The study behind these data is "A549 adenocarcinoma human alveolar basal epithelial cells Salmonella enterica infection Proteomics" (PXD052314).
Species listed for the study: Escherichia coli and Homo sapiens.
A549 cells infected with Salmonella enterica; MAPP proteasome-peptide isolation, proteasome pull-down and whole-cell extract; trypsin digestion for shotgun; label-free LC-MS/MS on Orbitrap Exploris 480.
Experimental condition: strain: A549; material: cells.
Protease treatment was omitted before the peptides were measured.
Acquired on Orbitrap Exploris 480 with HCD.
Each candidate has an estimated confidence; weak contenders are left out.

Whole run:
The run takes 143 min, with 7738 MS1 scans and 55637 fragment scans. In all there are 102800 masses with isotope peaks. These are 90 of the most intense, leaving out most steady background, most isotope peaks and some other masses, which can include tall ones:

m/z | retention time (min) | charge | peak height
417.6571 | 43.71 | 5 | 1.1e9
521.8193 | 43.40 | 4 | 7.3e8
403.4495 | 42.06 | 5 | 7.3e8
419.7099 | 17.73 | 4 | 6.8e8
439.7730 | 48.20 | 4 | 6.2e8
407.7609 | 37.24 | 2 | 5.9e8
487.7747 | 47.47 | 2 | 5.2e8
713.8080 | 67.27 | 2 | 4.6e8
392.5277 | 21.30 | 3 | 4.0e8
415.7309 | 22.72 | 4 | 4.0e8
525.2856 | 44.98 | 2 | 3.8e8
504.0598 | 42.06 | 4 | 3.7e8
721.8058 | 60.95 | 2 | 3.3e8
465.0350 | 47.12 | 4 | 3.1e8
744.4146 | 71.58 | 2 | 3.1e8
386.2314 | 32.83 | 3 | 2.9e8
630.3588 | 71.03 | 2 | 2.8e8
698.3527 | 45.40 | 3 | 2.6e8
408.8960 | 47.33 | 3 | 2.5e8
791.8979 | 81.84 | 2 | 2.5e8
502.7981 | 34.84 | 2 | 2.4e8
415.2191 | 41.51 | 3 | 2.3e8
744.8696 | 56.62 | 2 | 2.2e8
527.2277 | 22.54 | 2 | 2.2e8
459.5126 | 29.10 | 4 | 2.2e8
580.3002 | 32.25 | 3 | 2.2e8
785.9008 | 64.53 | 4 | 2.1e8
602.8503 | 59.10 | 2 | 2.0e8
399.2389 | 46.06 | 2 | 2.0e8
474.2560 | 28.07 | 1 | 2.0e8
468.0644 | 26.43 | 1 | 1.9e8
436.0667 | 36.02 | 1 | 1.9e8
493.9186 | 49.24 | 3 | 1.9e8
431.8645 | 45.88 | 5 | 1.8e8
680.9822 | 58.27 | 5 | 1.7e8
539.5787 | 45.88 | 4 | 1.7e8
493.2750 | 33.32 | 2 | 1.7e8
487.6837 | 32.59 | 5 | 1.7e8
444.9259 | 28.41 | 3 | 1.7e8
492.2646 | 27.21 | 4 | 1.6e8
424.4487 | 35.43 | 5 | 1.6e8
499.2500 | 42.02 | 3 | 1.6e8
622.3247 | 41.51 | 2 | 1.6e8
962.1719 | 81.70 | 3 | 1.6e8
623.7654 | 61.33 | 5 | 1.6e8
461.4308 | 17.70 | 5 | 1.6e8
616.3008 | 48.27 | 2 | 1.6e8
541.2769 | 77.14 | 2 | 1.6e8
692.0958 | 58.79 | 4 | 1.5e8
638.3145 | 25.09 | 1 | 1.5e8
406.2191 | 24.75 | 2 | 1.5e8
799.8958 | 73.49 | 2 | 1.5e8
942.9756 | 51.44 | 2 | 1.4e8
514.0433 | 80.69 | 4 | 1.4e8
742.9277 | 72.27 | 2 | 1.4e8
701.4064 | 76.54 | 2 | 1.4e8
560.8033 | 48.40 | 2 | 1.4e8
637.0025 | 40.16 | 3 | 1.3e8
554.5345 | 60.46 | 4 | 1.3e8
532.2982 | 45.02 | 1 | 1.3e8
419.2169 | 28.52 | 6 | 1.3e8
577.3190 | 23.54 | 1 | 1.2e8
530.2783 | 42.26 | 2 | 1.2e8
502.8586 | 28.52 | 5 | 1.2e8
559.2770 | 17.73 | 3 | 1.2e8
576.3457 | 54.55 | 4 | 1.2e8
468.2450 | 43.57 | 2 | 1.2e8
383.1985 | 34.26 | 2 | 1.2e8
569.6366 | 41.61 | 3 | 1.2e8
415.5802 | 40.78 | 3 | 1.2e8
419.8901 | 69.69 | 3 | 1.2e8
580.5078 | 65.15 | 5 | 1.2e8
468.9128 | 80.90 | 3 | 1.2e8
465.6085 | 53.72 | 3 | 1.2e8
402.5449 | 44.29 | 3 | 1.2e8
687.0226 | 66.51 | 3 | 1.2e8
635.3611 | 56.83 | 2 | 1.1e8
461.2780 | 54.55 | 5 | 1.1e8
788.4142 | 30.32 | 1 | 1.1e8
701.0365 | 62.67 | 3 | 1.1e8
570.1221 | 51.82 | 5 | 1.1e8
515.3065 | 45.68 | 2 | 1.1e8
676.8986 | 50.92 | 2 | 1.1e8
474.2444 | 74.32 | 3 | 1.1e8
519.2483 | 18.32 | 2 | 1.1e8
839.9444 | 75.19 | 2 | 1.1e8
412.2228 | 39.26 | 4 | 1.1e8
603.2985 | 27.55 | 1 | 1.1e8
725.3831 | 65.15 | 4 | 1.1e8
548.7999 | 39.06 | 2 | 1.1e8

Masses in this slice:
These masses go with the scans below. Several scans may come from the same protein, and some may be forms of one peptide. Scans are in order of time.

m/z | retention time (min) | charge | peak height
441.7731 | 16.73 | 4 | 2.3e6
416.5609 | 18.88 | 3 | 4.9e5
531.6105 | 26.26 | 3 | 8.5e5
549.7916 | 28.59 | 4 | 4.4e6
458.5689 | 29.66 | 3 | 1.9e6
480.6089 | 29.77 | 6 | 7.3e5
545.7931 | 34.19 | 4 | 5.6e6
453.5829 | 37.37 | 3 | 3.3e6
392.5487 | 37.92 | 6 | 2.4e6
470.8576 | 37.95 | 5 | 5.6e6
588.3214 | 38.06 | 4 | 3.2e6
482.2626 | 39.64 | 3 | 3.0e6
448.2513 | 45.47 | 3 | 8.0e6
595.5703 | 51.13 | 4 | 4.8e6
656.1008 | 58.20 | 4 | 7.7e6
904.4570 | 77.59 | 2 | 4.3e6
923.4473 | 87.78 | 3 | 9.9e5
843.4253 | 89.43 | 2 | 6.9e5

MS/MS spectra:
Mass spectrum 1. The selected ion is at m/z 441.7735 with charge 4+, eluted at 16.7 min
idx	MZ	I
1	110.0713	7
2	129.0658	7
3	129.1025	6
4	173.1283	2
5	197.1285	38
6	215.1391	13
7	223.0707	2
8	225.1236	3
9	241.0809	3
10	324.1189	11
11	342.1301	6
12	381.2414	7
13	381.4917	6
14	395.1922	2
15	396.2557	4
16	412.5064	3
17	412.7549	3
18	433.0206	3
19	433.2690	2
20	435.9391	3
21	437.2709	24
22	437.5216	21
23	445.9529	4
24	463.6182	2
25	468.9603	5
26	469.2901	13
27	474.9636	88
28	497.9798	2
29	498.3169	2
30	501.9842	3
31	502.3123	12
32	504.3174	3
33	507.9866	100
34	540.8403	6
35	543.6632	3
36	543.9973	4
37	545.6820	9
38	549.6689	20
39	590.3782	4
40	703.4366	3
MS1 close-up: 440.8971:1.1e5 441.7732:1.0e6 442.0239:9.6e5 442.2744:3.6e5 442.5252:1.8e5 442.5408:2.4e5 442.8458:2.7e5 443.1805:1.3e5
Matches:
#1 EIVSRVSKRKLGRHV, 99%
Source protein: Ubiquitin-like modifier-activating enzyme 1 (UBA1, P22314)
What each peak is: 110.07 = Imm-H, 215.14 = a2, 225.12 = b2-H2O, 381.24 = y13(4+), 381.49 = y13(4+) iso1, 437.27 = precursor-H2O(4+), 437.52 = precursor-NH3(4+), 445.95 = y11(3+), 474.96 = y12(3+), 507.99 = y13(3+), 540.84 = y9(2+), 545.68 = y14(3+), 549.67 = b14(3+), 590.38 = y10(2+)

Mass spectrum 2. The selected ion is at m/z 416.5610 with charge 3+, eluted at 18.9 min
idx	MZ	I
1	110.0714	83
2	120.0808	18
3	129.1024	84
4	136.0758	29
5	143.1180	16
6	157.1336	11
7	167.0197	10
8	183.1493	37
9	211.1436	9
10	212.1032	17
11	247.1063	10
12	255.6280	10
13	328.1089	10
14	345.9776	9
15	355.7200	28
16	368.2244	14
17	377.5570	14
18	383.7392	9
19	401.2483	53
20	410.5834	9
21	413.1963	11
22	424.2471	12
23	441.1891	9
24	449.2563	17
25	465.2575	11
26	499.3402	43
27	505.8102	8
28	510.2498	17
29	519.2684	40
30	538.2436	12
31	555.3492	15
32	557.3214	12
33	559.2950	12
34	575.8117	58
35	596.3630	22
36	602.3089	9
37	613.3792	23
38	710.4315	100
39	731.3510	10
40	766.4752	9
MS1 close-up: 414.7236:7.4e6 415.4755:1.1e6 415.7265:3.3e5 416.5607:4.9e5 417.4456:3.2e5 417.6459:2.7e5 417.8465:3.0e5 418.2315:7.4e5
Matches:
#1 PLCSHPNPRKV, 99%
Source protein: Spermidine synthase (SRM, P19623)
What each peak is: 110.07 = Imm-H, 183.15 = a2, 211.14 = b2, 212.10 = PN internal, 328.11 = CSH internal, 355.72 = y6(2+), 424.25 = y7(2+), 441.19 = LCSH internal, 465.26 = PNPR internal, 499.34 = y4, 510.25 = a5, 519.27 = y9(2+), 538.24 = b5, 575.81 = y10(2+), 613.38 = y5, 710.43 = y6

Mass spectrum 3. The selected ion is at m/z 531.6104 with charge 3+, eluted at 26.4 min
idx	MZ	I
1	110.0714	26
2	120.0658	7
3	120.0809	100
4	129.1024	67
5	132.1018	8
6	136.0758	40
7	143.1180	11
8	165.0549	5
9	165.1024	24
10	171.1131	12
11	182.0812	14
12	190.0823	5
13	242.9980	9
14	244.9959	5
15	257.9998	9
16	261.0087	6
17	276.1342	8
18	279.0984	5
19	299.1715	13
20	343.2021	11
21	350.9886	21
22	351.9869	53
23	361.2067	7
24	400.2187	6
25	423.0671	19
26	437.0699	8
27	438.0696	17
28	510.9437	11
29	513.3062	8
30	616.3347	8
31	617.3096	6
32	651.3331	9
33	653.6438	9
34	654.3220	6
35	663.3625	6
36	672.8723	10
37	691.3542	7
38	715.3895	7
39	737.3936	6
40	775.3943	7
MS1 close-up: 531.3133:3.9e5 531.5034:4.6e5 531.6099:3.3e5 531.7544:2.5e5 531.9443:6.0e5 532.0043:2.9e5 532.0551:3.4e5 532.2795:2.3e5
Matches:
#1 YKVVQGHRQLDSY, 75%
Source protein: Ubiquitin-like modifier-activating enzyme 1 (UBA1, P22314), if the peptide is right
What each peak is: 110.07 = Imm-H, 136.08 = Imm-Y, 182.08 = y1, 651.33 = y11(2+), 715.39 = y12(2+)

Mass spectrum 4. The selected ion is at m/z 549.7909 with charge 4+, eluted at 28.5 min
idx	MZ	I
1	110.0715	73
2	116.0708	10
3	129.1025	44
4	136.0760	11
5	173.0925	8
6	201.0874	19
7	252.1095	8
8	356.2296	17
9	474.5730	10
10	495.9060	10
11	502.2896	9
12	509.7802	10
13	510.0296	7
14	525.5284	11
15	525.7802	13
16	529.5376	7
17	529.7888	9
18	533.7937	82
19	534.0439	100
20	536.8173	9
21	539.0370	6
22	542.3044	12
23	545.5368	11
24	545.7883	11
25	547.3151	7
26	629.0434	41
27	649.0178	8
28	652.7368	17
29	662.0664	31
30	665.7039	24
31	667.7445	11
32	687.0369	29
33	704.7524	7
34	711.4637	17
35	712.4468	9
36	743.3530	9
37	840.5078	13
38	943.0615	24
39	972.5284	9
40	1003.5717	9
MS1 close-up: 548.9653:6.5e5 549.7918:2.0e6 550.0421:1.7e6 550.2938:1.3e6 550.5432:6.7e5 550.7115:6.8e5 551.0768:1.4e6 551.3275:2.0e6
Matches:
#1 HNVRQTSM[+15.9949]FPRDPKRLTP, 60%
Source protein: Aspartate--tRNA ligase, cytoplasmic (DARS1, P14868), if the peptide is right
What each peak is: 110.07 = Imm-H, 116.07 = y1, 252.11 = b2, 356.23 = y6(2+), 495.91 = b12(3+), 533.79 = precursor-CH4SO(4+), 534.04 = precursor-CH4SO(4+) iso1, 545.54 = precursor-NH3(4+), 545.79 = precursor-NH3(4+) iso1, 649.02 = y16(3+), 687.04 = y17(3+), 743.35 = b12(2+)

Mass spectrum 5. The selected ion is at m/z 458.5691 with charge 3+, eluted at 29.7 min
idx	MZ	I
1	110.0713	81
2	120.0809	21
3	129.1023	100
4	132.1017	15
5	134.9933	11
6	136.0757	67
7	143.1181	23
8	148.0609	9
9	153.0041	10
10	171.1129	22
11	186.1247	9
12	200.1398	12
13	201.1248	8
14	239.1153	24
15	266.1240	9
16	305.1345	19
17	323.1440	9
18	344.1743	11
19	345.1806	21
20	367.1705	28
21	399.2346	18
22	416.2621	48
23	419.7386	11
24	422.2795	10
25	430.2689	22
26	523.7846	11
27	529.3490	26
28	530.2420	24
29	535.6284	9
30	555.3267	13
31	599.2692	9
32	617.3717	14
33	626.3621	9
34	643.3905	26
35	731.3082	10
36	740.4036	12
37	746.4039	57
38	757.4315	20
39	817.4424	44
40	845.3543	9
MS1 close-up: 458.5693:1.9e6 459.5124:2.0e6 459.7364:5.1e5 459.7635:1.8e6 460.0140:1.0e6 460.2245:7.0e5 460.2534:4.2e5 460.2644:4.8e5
Matches:
#1 HTQYSNNIRQL, 99%
Source protein: Ubiquitin-like modifier-activating enzyme 1 (UBA1, P22314)
What each peak is: 110.07 = Imm-H, 132.10 = y1, 136.08 = Imm-Y, 239.12 = b2, 367.17 = b3, 399.23 = y3-NH3, 416.26 = y3, 529.35 = y4, 530.24 = b4, 599.27 = b5-H2O, 626.36 = y5-NH3, 643.39 = y5, 731.31 = b6, 740.40 = y6-NH3, 757.43 = y6, 845.35 = b7

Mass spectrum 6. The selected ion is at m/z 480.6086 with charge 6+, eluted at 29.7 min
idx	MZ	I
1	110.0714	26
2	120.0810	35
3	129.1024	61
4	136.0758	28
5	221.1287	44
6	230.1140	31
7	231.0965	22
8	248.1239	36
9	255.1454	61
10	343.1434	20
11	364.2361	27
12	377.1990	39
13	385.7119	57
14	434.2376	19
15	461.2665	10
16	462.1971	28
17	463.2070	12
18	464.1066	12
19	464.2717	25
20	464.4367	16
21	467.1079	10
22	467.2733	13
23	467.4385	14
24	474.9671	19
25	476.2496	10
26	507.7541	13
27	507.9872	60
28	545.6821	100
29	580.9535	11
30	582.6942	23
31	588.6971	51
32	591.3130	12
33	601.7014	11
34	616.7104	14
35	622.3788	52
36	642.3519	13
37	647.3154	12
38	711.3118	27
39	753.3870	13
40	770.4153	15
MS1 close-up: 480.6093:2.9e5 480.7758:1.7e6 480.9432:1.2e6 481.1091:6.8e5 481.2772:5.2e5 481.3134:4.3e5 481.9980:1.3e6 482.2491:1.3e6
Relative to scan 1, the neutral mass is about 1114.54 Da heavier. Shared peaks include scan 1's y12(3+), y13(3+) and y14(3+).
Matches:
#1 KERLDQPM[+15.9949]TEIVSRVSKRKLGRHV, 90%
Source protein: Ubiquitin-like modifier-activating enzyme 1 (UBA1, P22314)
What each peak is: 110.07 = Imm-H, 231.10 = TE internal, 255.15 = y2, 377.20 = b6-NH3(2+), 385.71 = b6(2+), 434.24 = b7(2+), 464.27 = LGRH internal, 474.97 = y12(3+), 507.75 = b8(2+), 507.99 = y13(3+), 545.68 = y14(3+), 588.70 = y15(3+), 622.38 = y16(3+), 642.35 = b5, 753.39 = b6-NH3, 770.42 = b6

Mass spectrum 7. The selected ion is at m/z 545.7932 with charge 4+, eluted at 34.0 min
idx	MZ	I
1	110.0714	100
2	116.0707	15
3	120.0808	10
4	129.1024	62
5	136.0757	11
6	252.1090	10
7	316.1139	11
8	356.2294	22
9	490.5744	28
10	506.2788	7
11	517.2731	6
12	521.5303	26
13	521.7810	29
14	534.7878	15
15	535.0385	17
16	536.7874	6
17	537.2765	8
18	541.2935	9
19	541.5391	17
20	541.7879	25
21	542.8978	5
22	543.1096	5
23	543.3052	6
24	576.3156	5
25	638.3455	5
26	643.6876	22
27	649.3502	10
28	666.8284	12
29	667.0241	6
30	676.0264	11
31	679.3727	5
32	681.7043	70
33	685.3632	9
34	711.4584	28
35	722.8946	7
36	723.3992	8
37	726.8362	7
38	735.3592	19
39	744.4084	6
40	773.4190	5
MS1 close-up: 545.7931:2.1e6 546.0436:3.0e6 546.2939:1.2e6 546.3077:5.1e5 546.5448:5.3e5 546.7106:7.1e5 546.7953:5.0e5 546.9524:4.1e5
Matches:
#1 HNVRQTSMFPRDPKRLTP, 90%
Source protein: Aspartate--tRNA ligase, cytoplasmic (DARS1, P14868)
What each peak is: 110.07 = Imm-H, 116.07 = y1, 120.08 = Imm-F, 252.11 = b2, 356.23 = y6(2+), 490.57 = b12(3+), 541.29 = precursor-H2O(4+), 541.54 = precursor-NH3(4+), 541.79 = precursor-NH3(4+) iso1, 643.69 = y16(3+), 679.37 = y11(2+), 681.70 = y17(3+), 711.46 = y6, 722.89 = y12(2+), 723.40 = y12(2+) iso1, 726.84 = b12-NH3(2+), 735.36 = b12(2+), 773.42 = y13(2+)

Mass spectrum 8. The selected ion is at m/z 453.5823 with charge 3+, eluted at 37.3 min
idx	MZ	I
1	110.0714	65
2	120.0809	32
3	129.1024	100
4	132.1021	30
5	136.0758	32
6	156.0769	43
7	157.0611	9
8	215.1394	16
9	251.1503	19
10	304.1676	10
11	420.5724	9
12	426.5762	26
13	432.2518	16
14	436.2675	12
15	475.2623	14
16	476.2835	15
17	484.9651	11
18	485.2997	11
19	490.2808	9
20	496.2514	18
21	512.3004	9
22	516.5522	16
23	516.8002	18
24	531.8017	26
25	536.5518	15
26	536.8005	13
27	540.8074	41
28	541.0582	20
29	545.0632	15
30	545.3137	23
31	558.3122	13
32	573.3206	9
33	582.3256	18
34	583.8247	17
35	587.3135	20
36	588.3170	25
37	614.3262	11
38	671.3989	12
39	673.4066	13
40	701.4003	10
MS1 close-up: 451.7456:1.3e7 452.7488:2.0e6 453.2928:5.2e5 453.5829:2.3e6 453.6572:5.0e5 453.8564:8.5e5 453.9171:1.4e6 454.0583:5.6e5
Matches:
#1 KTEHKLEITM[+15.9949]L, 90%
Source protein: Ubiquitin-like modifier-activating enzyme 1 (UBA1, P22314)
What each peak is: 110.07 = Imm-H, 132.10 = y1, 215.14 = y2-CH4SO, 304.17 = b5-NH3(2+), 432.25 = y7(2+), 475.26 = y4-H2O, 490.28 = b8(2+), 496.25 = b4, 531.80 = b9-H2O(2+), 540.81 = b9(2+), 558.31 = y5-CH4SO, 614.33 = b10(2+), 671.40 = y6-CH4SO

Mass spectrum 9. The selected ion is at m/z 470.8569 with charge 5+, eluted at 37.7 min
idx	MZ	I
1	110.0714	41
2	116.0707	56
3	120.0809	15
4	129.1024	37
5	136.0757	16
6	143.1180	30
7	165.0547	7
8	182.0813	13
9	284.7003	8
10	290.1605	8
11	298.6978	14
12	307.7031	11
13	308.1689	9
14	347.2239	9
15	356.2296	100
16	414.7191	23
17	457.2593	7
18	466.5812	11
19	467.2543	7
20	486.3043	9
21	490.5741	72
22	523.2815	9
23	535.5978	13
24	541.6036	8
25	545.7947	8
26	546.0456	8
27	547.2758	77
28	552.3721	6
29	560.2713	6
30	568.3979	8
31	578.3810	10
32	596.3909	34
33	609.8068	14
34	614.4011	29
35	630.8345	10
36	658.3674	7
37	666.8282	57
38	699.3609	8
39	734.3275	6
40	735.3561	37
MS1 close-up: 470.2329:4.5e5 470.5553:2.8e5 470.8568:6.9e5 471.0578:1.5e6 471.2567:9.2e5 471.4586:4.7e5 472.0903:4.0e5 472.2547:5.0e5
Against scan 7, the neutral mass is about 170.10 Da heavier. Shared peaks include that scan's y1 and y6(2+). Moved by the same mass, divided by the ion's charge: that scan's b12(3+) to 547.28 (b14(3+) here).
Matches:
#1 GLHNVRQTSMFPRDPKRLTP, 90%
Source protein: Aspartate--tRNA ligase, cytoplasmic (DARS1, P14868)
What each peak is: 110.07 = Imm-H, 116.07 = y1, 120.08 = Imm-F, 143.12 = a2, 290.16 = b3-H2O, 298.70 = y5-H2O(2+), 307.70 = y5(2+), 308.17 = b3, 347.22 = y6-H2O(2+), 356.23 = y6(2+), 467.25 = precursor-H2O(5+), 486.30 = y4, 547.28 = b14(3+), 596.39 = y5-H2O, 614.40 = y5

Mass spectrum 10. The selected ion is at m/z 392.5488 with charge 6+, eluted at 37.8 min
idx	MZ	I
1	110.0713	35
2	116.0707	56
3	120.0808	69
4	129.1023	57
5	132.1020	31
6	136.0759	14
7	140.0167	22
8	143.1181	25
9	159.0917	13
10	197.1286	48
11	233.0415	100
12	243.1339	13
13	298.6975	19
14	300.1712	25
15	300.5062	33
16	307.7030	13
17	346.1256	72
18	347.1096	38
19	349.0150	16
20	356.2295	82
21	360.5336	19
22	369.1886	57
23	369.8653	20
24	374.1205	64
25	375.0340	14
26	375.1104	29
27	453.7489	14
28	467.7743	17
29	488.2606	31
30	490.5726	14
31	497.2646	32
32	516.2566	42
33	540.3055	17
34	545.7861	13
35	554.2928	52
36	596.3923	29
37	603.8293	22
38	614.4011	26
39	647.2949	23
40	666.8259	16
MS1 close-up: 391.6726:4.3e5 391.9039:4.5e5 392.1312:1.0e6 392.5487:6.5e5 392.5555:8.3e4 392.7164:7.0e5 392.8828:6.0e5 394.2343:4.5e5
Same neutral mass as scan 9, at another charge and at about the same time. Shared peaks include that scan's y1, y5, y5(2+) and y6(2+).
Matches:
#1 GLHNVRQTSMFPRDPKRLTP, 90%
Source protein: Aspartate--tRNA ligase, cytoplasmic (DARS1, P14868)
What each peak is: 110.07 = Imm-H, 116.07 = y1, 120.08 = Imm-F, 143.12 = a2, 298.70 = y5-H2O(2+), 307.70 = y5(2+), 356.23 = y6(2+), 369.19 = PRD internal, 453.75 = b8(2+), 488.26 = b9-H2O(2+), 497.26 = b9(2+), 516.26 = FPRD internal, 596.39 = y5-H2O, 614.40 = y5

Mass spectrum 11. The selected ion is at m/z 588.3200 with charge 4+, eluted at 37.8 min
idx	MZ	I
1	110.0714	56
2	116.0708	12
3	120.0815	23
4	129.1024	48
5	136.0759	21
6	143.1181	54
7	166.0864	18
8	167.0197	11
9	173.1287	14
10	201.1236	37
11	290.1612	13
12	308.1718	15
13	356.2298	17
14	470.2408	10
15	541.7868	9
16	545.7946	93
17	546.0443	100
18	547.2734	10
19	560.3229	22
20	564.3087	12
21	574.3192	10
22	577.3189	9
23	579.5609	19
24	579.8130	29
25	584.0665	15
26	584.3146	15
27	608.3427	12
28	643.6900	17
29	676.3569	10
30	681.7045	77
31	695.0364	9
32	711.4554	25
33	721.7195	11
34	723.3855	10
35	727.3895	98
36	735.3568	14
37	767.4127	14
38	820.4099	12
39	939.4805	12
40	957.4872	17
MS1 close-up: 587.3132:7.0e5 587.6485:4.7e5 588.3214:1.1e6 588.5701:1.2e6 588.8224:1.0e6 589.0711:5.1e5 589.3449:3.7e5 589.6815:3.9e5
Same neutral mass as scan 9, in a different charge state and at about the same time. The peaks in common include that scan's b3, b14(3+), y1 and y6(2+).
Matches:
#1 GLHNVRQTSMFPRDPKRLTP, 90%
Source protein: Aspartate--tRNA ligase, cytoplasmic (DARS1, P14868)
What each peak is: 110.07 = Imm-H, 116.07 = y1, 120.08 = Imm-F, 143.12 = a2, 290.16 = b3-H2O, 308.17 = b3, 356.23 = y6(2+), 545.79 = y18(4+), 546.04 = y18(4+) iso1, 547.27 = b14(3+), 584.07 = precursor-NH3(4+), 584.31 = precursor-NH3(4+) iso1, 643.69 = y16(3+), 681.70 = y17(3+), 711.46 = y6, 727.39 = y18(3+), 820.41 = b14(2+)

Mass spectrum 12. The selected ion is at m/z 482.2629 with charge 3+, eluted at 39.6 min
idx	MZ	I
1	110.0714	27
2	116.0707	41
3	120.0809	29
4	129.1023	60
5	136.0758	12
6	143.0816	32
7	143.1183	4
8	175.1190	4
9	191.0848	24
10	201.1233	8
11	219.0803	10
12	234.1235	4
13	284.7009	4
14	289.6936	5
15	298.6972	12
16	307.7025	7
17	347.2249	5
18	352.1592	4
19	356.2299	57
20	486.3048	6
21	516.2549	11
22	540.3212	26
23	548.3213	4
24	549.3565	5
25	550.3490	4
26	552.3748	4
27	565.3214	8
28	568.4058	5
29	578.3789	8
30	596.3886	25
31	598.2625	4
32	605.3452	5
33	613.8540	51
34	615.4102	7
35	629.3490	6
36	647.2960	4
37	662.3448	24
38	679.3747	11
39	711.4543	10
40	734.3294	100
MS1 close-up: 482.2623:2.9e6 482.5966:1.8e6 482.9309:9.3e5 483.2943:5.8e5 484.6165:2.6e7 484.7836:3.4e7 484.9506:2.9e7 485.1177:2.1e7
Against scan 7, the neutral mass is about 735.38 Da lighter. Recurring here: that scan's y1, y6, y6(2+) and y11(2+).
Matches:
#1 SMFPRDPKRLTP, 99%
Source protein: Aspartate--tRNA ligase, cytoplasmic (DARS1, P14868)
What each peak is: 116.07 = y1, 120.08 = Imm-F, 191.08 = a2, 219.08 = b2, 298.70 = y5-H2O(2+), 307.70 = y5(2+), 347.22 = y6-H2O(2+), 356.23 = y6(2+), 486.30 = y4, 516.25 = FPRD internal, 540.32 = y9(2+), 596.39 = y5-H2O, 605.35 = y10-NH3(2+), 613.85 = y10(2+), 679.37 = y11(2+), 711.45 = y6, 734.33 = b6

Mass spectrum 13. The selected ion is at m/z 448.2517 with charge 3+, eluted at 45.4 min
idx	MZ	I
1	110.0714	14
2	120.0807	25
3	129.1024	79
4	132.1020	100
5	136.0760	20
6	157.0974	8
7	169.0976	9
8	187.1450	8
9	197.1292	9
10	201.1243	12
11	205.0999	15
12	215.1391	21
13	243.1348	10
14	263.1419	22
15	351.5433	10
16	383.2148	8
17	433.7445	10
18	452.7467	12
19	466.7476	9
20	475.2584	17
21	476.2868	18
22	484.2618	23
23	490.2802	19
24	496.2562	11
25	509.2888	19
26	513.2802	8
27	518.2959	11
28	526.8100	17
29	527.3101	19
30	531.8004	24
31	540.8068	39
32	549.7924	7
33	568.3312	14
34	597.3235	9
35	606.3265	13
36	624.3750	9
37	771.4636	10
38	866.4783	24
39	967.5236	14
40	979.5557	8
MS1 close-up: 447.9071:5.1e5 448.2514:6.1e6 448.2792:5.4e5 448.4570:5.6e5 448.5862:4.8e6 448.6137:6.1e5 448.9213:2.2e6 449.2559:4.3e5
Compared with scan 8, this peptide measures about 15.99 Da lighter. Shared peaks include scan 8's b4, b8(2+), b9(2+) and y1.
Matches:
#1 KTEHKLEITML, 99%
Source protein: Ubiquitin-like modifier-activating enzyme 1 (UBA1, P22314)
What each peak is: 110.07 = Imm-H, 132.10 = y1, 187.15 = IT-CO internal, 197.13 = IT-H2O internal, 215.14 = IT internal, 243.13 = LE internal, 263.14 = y2, 433.74 = b7(2+), 484.26 = y8-NH3(2+), 490.28 = b8(2+), 496.26 = b4, 531.80 = b9-H2O(2+), 540.81 = b9(2+), 597.32 = b10-H2O(2+), 606.33 = y5, 866.48 = b7, 967.52 = y8-NH3, 979.56 = b8

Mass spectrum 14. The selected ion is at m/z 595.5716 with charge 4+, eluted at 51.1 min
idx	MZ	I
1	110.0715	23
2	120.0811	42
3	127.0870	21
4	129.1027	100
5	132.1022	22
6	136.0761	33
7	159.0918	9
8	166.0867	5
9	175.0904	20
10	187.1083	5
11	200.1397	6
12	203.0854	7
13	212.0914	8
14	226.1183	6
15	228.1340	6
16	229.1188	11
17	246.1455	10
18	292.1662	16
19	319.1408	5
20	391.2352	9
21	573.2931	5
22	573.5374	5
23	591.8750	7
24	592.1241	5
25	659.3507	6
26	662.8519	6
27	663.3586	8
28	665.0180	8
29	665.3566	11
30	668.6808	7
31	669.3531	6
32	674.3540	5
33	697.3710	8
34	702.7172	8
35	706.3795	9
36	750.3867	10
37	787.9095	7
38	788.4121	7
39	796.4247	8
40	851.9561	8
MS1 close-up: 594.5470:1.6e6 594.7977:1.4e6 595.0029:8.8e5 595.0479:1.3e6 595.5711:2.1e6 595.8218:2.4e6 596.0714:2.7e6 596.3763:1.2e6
Matches:
#1 YKVVQGHRQLDSYKNGFLNL, 90%
Source protein: Ubiquitin-like modifier-activating enzyme 1 (UBA1, P22314)
What each peak is: 110.07 = Imm-H, 120.08 = Imm-F, 132.10 = y1, 136.08 = Imm-Y, 228.13 = y2-H2O, 229.12 = y2-NH3, 246.15 = y2, 292.17 = b2, 319.14 = NGF internal, 391.24 = b3, 674.35 = b17(3+), 697.37 = b12-H2O(2+), 706.38 = b12(2+), 787.91 = b13(2+), 788.41 = b13(2+) iso1, 851.96 = b14(2+)

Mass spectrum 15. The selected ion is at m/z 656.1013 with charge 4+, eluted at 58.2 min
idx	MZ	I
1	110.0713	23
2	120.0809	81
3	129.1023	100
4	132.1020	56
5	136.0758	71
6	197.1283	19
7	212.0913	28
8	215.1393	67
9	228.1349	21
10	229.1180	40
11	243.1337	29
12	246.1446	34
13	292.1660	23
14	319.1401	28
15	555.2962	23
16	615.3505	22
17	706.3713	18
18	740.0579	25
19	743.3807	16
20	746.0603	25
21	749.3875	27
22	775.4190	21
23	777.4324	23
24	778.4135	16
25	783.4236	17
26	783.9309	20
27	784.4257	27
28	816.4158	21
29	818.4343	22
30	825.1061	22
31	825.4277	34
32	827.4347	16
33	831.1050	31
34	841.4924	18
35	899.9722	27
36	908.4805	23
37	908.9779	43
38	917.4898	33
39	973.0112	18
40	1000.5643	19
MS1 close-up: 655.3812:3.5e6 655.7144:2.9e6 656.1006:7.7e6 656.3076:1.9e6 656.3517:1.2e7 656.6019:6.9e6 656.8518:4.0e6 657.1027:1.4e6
Relative to scan 14, the neutral mass is about 242.12 Da heavier. Recurring here: scan 14's y1 and y2. Moved by the same mass, divided by the ion's charge: that scan's b12(2+) to 827.43 (b14(2+) here), b13(2+) to 908.98 (b15(2+) here), b14(2+) to 973.01 (b16(2+) here).
Matches:
#1 ELYKVVQGHRQLDSYKNGFLNL, 90%
Source protein: Ubiquitin-like modifier-activating enzyme 1 (UBA1, P22314)
What each peak is: 110.07 = Imm-H, 120.08 = Imm-F, 132.10 = y1, 136.08 = Imm-Y, 215.14 = a2, 228.13 = y2-H2O, 229.12 = y2-NH3, 243.13 = b2, 246.14 = y2, 292.17 = YK internal, 319.14 = NGF internal, 615.35 = b5-H2O, 706.37 = y12(2+), 775.42 = b13-NH3(2+), 783.93 = b13(2+), 784.43 = y13(2+), 818.43 = b14-H2O(2+), 827.43 = b14(2+), 899.97 = b15-H2O(2+), 908.98 = b15(2+), 973.01 = b16(2+)

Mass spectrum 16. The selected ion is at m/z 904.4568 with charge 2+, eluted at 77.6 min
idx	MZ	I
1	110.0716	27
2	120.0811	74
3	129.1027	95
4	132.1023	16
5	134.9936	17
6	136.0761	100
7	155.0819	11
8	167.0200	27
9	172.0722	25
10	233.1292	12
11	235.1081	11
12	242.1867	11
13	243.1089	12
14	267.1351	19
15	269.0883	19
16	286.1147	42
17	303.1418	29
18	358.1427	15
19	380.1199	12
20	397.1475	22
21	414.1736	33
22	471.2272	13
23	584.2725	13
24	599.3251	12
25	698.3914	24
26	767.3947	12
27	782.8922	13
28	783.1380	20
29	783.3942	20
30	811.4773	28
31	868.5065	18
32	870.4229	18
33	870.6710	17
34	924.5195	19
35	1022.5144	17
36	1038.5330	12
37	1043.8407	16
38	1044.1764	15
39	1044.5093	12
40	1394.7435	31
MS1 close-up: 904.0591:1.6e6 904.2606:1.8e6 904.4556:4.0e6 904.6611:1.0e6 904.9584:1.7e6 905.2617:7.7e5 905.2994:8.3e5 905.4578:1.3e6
Matches:
#1 NGNQPMEIKVLGPYTF, 90%
Source protein: Ubiquitin-like modifier-activating enzyme 1 (UBA1, P22314)
What each peak is: 120.08 = Imm-F, 136.08 = Imm-Y, 155.08 = GP internal, 172.07 = b2, 242.19 = IK internal, 243.11 = NQ internal, 267.14 = y2, 269.09 = b3-NH3, 286.11 = b3, 358.14 = PME internal, 397.15 = b4-NH3, 414.17 = b4, 471.23 = PMEI internal, 584.27 = y5, 599.33 = PMEIK internal, 698.39 = PMEIKV internal, 924.52 = y8, 1394.74 = y12

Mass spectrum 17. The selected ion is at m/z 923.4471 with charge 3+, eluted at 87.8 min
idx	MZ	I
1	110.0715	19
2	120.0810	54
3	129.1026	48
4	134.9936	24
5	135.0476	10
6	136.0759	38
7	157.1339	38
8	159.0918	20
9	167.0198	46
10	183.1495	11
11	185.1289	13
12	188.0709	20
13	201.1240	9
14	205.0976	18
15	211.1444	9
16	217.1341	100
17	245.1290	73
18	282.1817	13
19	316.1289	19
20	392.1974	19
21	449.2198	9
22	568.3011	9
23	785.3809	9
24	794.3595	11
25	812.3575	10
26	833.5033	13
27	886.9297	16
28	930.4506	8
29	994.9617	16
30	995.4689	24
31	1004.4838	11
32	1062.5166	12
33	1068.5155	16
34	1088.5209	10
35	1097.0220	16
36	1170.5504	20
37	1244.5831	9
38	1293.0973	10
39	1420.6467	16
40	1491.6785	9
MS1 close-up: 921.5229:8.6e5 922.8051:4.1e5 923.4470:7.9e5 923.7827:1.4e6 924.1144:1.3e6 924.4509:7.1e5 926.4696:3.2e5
Matches:
#1 ALPFFGFSEPLAAPRHQYYNQEW, 90%
Source protein: Ubiquitin-like modifier-activating enzyme 1 (UBA1, P22314)
What each peak is: 110.07 = Imm-H, 120.08 = Imm-F, 136.08 = Imm-Y, 157.13 = a2, 159.09 = Imm-W, 183.15 = LP-CO internal, 185.13 = b2, 205.10 = y1, 211.14 = LP internal, 217.13 = PF-CO internal, 245.13 = PF internal, 282.18 = b3, 316.13 = y2-H2O, 392.20 = PFF internal, 449.22 = PFFG internal, 886.93 = y14(2+), 994.96 = y16(2+), 995.47 = y16(2+) iso1, 1097.02 = y18(2+), 1170.55 = y19(2+), 1420.65 = y10, 1491.68 = y11

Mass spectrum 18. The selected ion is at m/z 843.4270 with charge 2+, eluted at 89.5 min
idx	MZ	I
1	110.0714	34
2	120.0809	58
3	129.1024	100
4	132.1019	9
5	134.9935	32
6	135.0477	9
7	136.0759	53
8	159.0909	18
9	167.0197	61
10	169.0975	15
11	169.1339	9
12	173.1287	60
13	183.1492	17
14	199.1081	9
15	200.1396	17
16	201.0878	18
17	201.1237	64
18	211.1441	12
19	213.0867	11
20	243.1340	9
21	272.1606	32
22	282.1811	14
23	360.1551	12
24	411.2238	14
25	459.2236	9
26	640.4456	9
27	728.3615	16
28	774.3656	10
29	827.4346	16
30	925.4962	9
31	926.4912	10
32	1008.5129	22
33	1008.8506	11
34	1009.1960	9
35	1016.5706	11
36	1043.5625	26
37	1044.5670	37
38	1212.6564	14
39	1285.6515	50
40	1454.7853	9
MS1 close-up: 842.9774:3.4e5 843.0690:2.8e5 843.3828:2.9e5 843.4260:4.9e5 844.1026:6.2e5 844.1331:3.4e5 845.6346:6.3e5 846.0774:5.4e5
Matches:
#1 SLAEPDFVVTDFAKF, 90%
Source protein: Ubiquitin-like modifier-activating enzyme 1 (UBA1, P22314)
What each peak is: 120.08 = Imm-F, 173.13 = a2, 201.12 = b2, 272.16 = b3, 360.16 = PDF internal, 411.22 = LAEP internal, 459.22 = PDFV internal, 728.36 = y6, 827.43 = y7, 926.49 = y8, 1285.65 = y11

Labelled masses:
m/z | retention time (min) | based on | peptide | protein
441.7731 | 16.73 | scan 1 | EIVSRVSKRKLGRHV | UBA1
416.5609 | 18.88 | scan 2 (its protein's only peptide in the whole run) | PLCSHPNPRKV | SRM (rests on one peptide)
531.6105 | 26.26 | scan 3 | YKVVQGHRQLDSY (uncertain) | UBA1, if the peptide is right
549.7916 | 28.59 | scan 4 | HNVRQTSM[+15.9949]FPRDPKRLTP (uncertain) | DARS1, if the peptide is right
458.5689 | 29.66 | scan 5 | HTQYSNNIRQL | UBA1
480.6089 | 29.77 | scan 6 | KERLDQPM[+15.9949]TEIVSRVSKRKLGRHV | UBA1
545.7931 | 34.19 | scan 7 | HNVRQTSMFPRDPKRLTP | DARS1
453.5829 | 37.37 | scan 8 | KTEHKLEITM[+15.9949]L | UBA1
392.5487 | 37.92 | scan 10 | GLHNVRQTSMFPRDPKRLTP | DARS1
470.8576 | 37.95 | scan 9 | GLHNVRQTSMFPRDPKRLTP | DARS1
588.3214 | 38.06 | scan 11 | GLHNVRQTSMFPRDPKRLTP | DARS1
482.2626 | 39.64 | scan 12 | SMFPRDPKRLTP | DARS1
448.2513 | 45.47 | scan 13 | KTEHKLEITML | UBA1
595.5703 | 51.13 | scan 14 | YKVVQGHRQLDSYKNGFLNL | UBA1
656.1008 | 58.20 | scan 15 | ELYKVVQGHRQLDSYKNGFLNL | UBA1
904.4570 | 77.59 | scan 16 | NGNQPMEIKVLGPYTF | UBA1
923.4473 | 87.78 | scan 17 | ALPFFGFSEPLAAPRHQYYNQEW | UBA1
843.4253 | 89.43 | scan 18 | SLAEPDFVVTDFAKF | UBA1

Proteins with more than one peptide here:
- Scans 1, 5, 6, 8, 13, 14, 15, 16, 17 and 18: 9 peptides of Ubiquitin-like modifier-activating enzyme 1 (UBA1, P22314). These scans cover residues 260-275, 309-323, 715-725, 908-952, 980-990 and 1008-1031 of its 1058 residues. Scan 3 may belong here too.
- Scans 7, 9, 10, 11 and 12: 3 peptides of Aspartate--tRNA ligase, cytoplasmic (DARS1, P14868). These scans cover residues 482-501 of its 501 residues. Scan 4 may belong here too.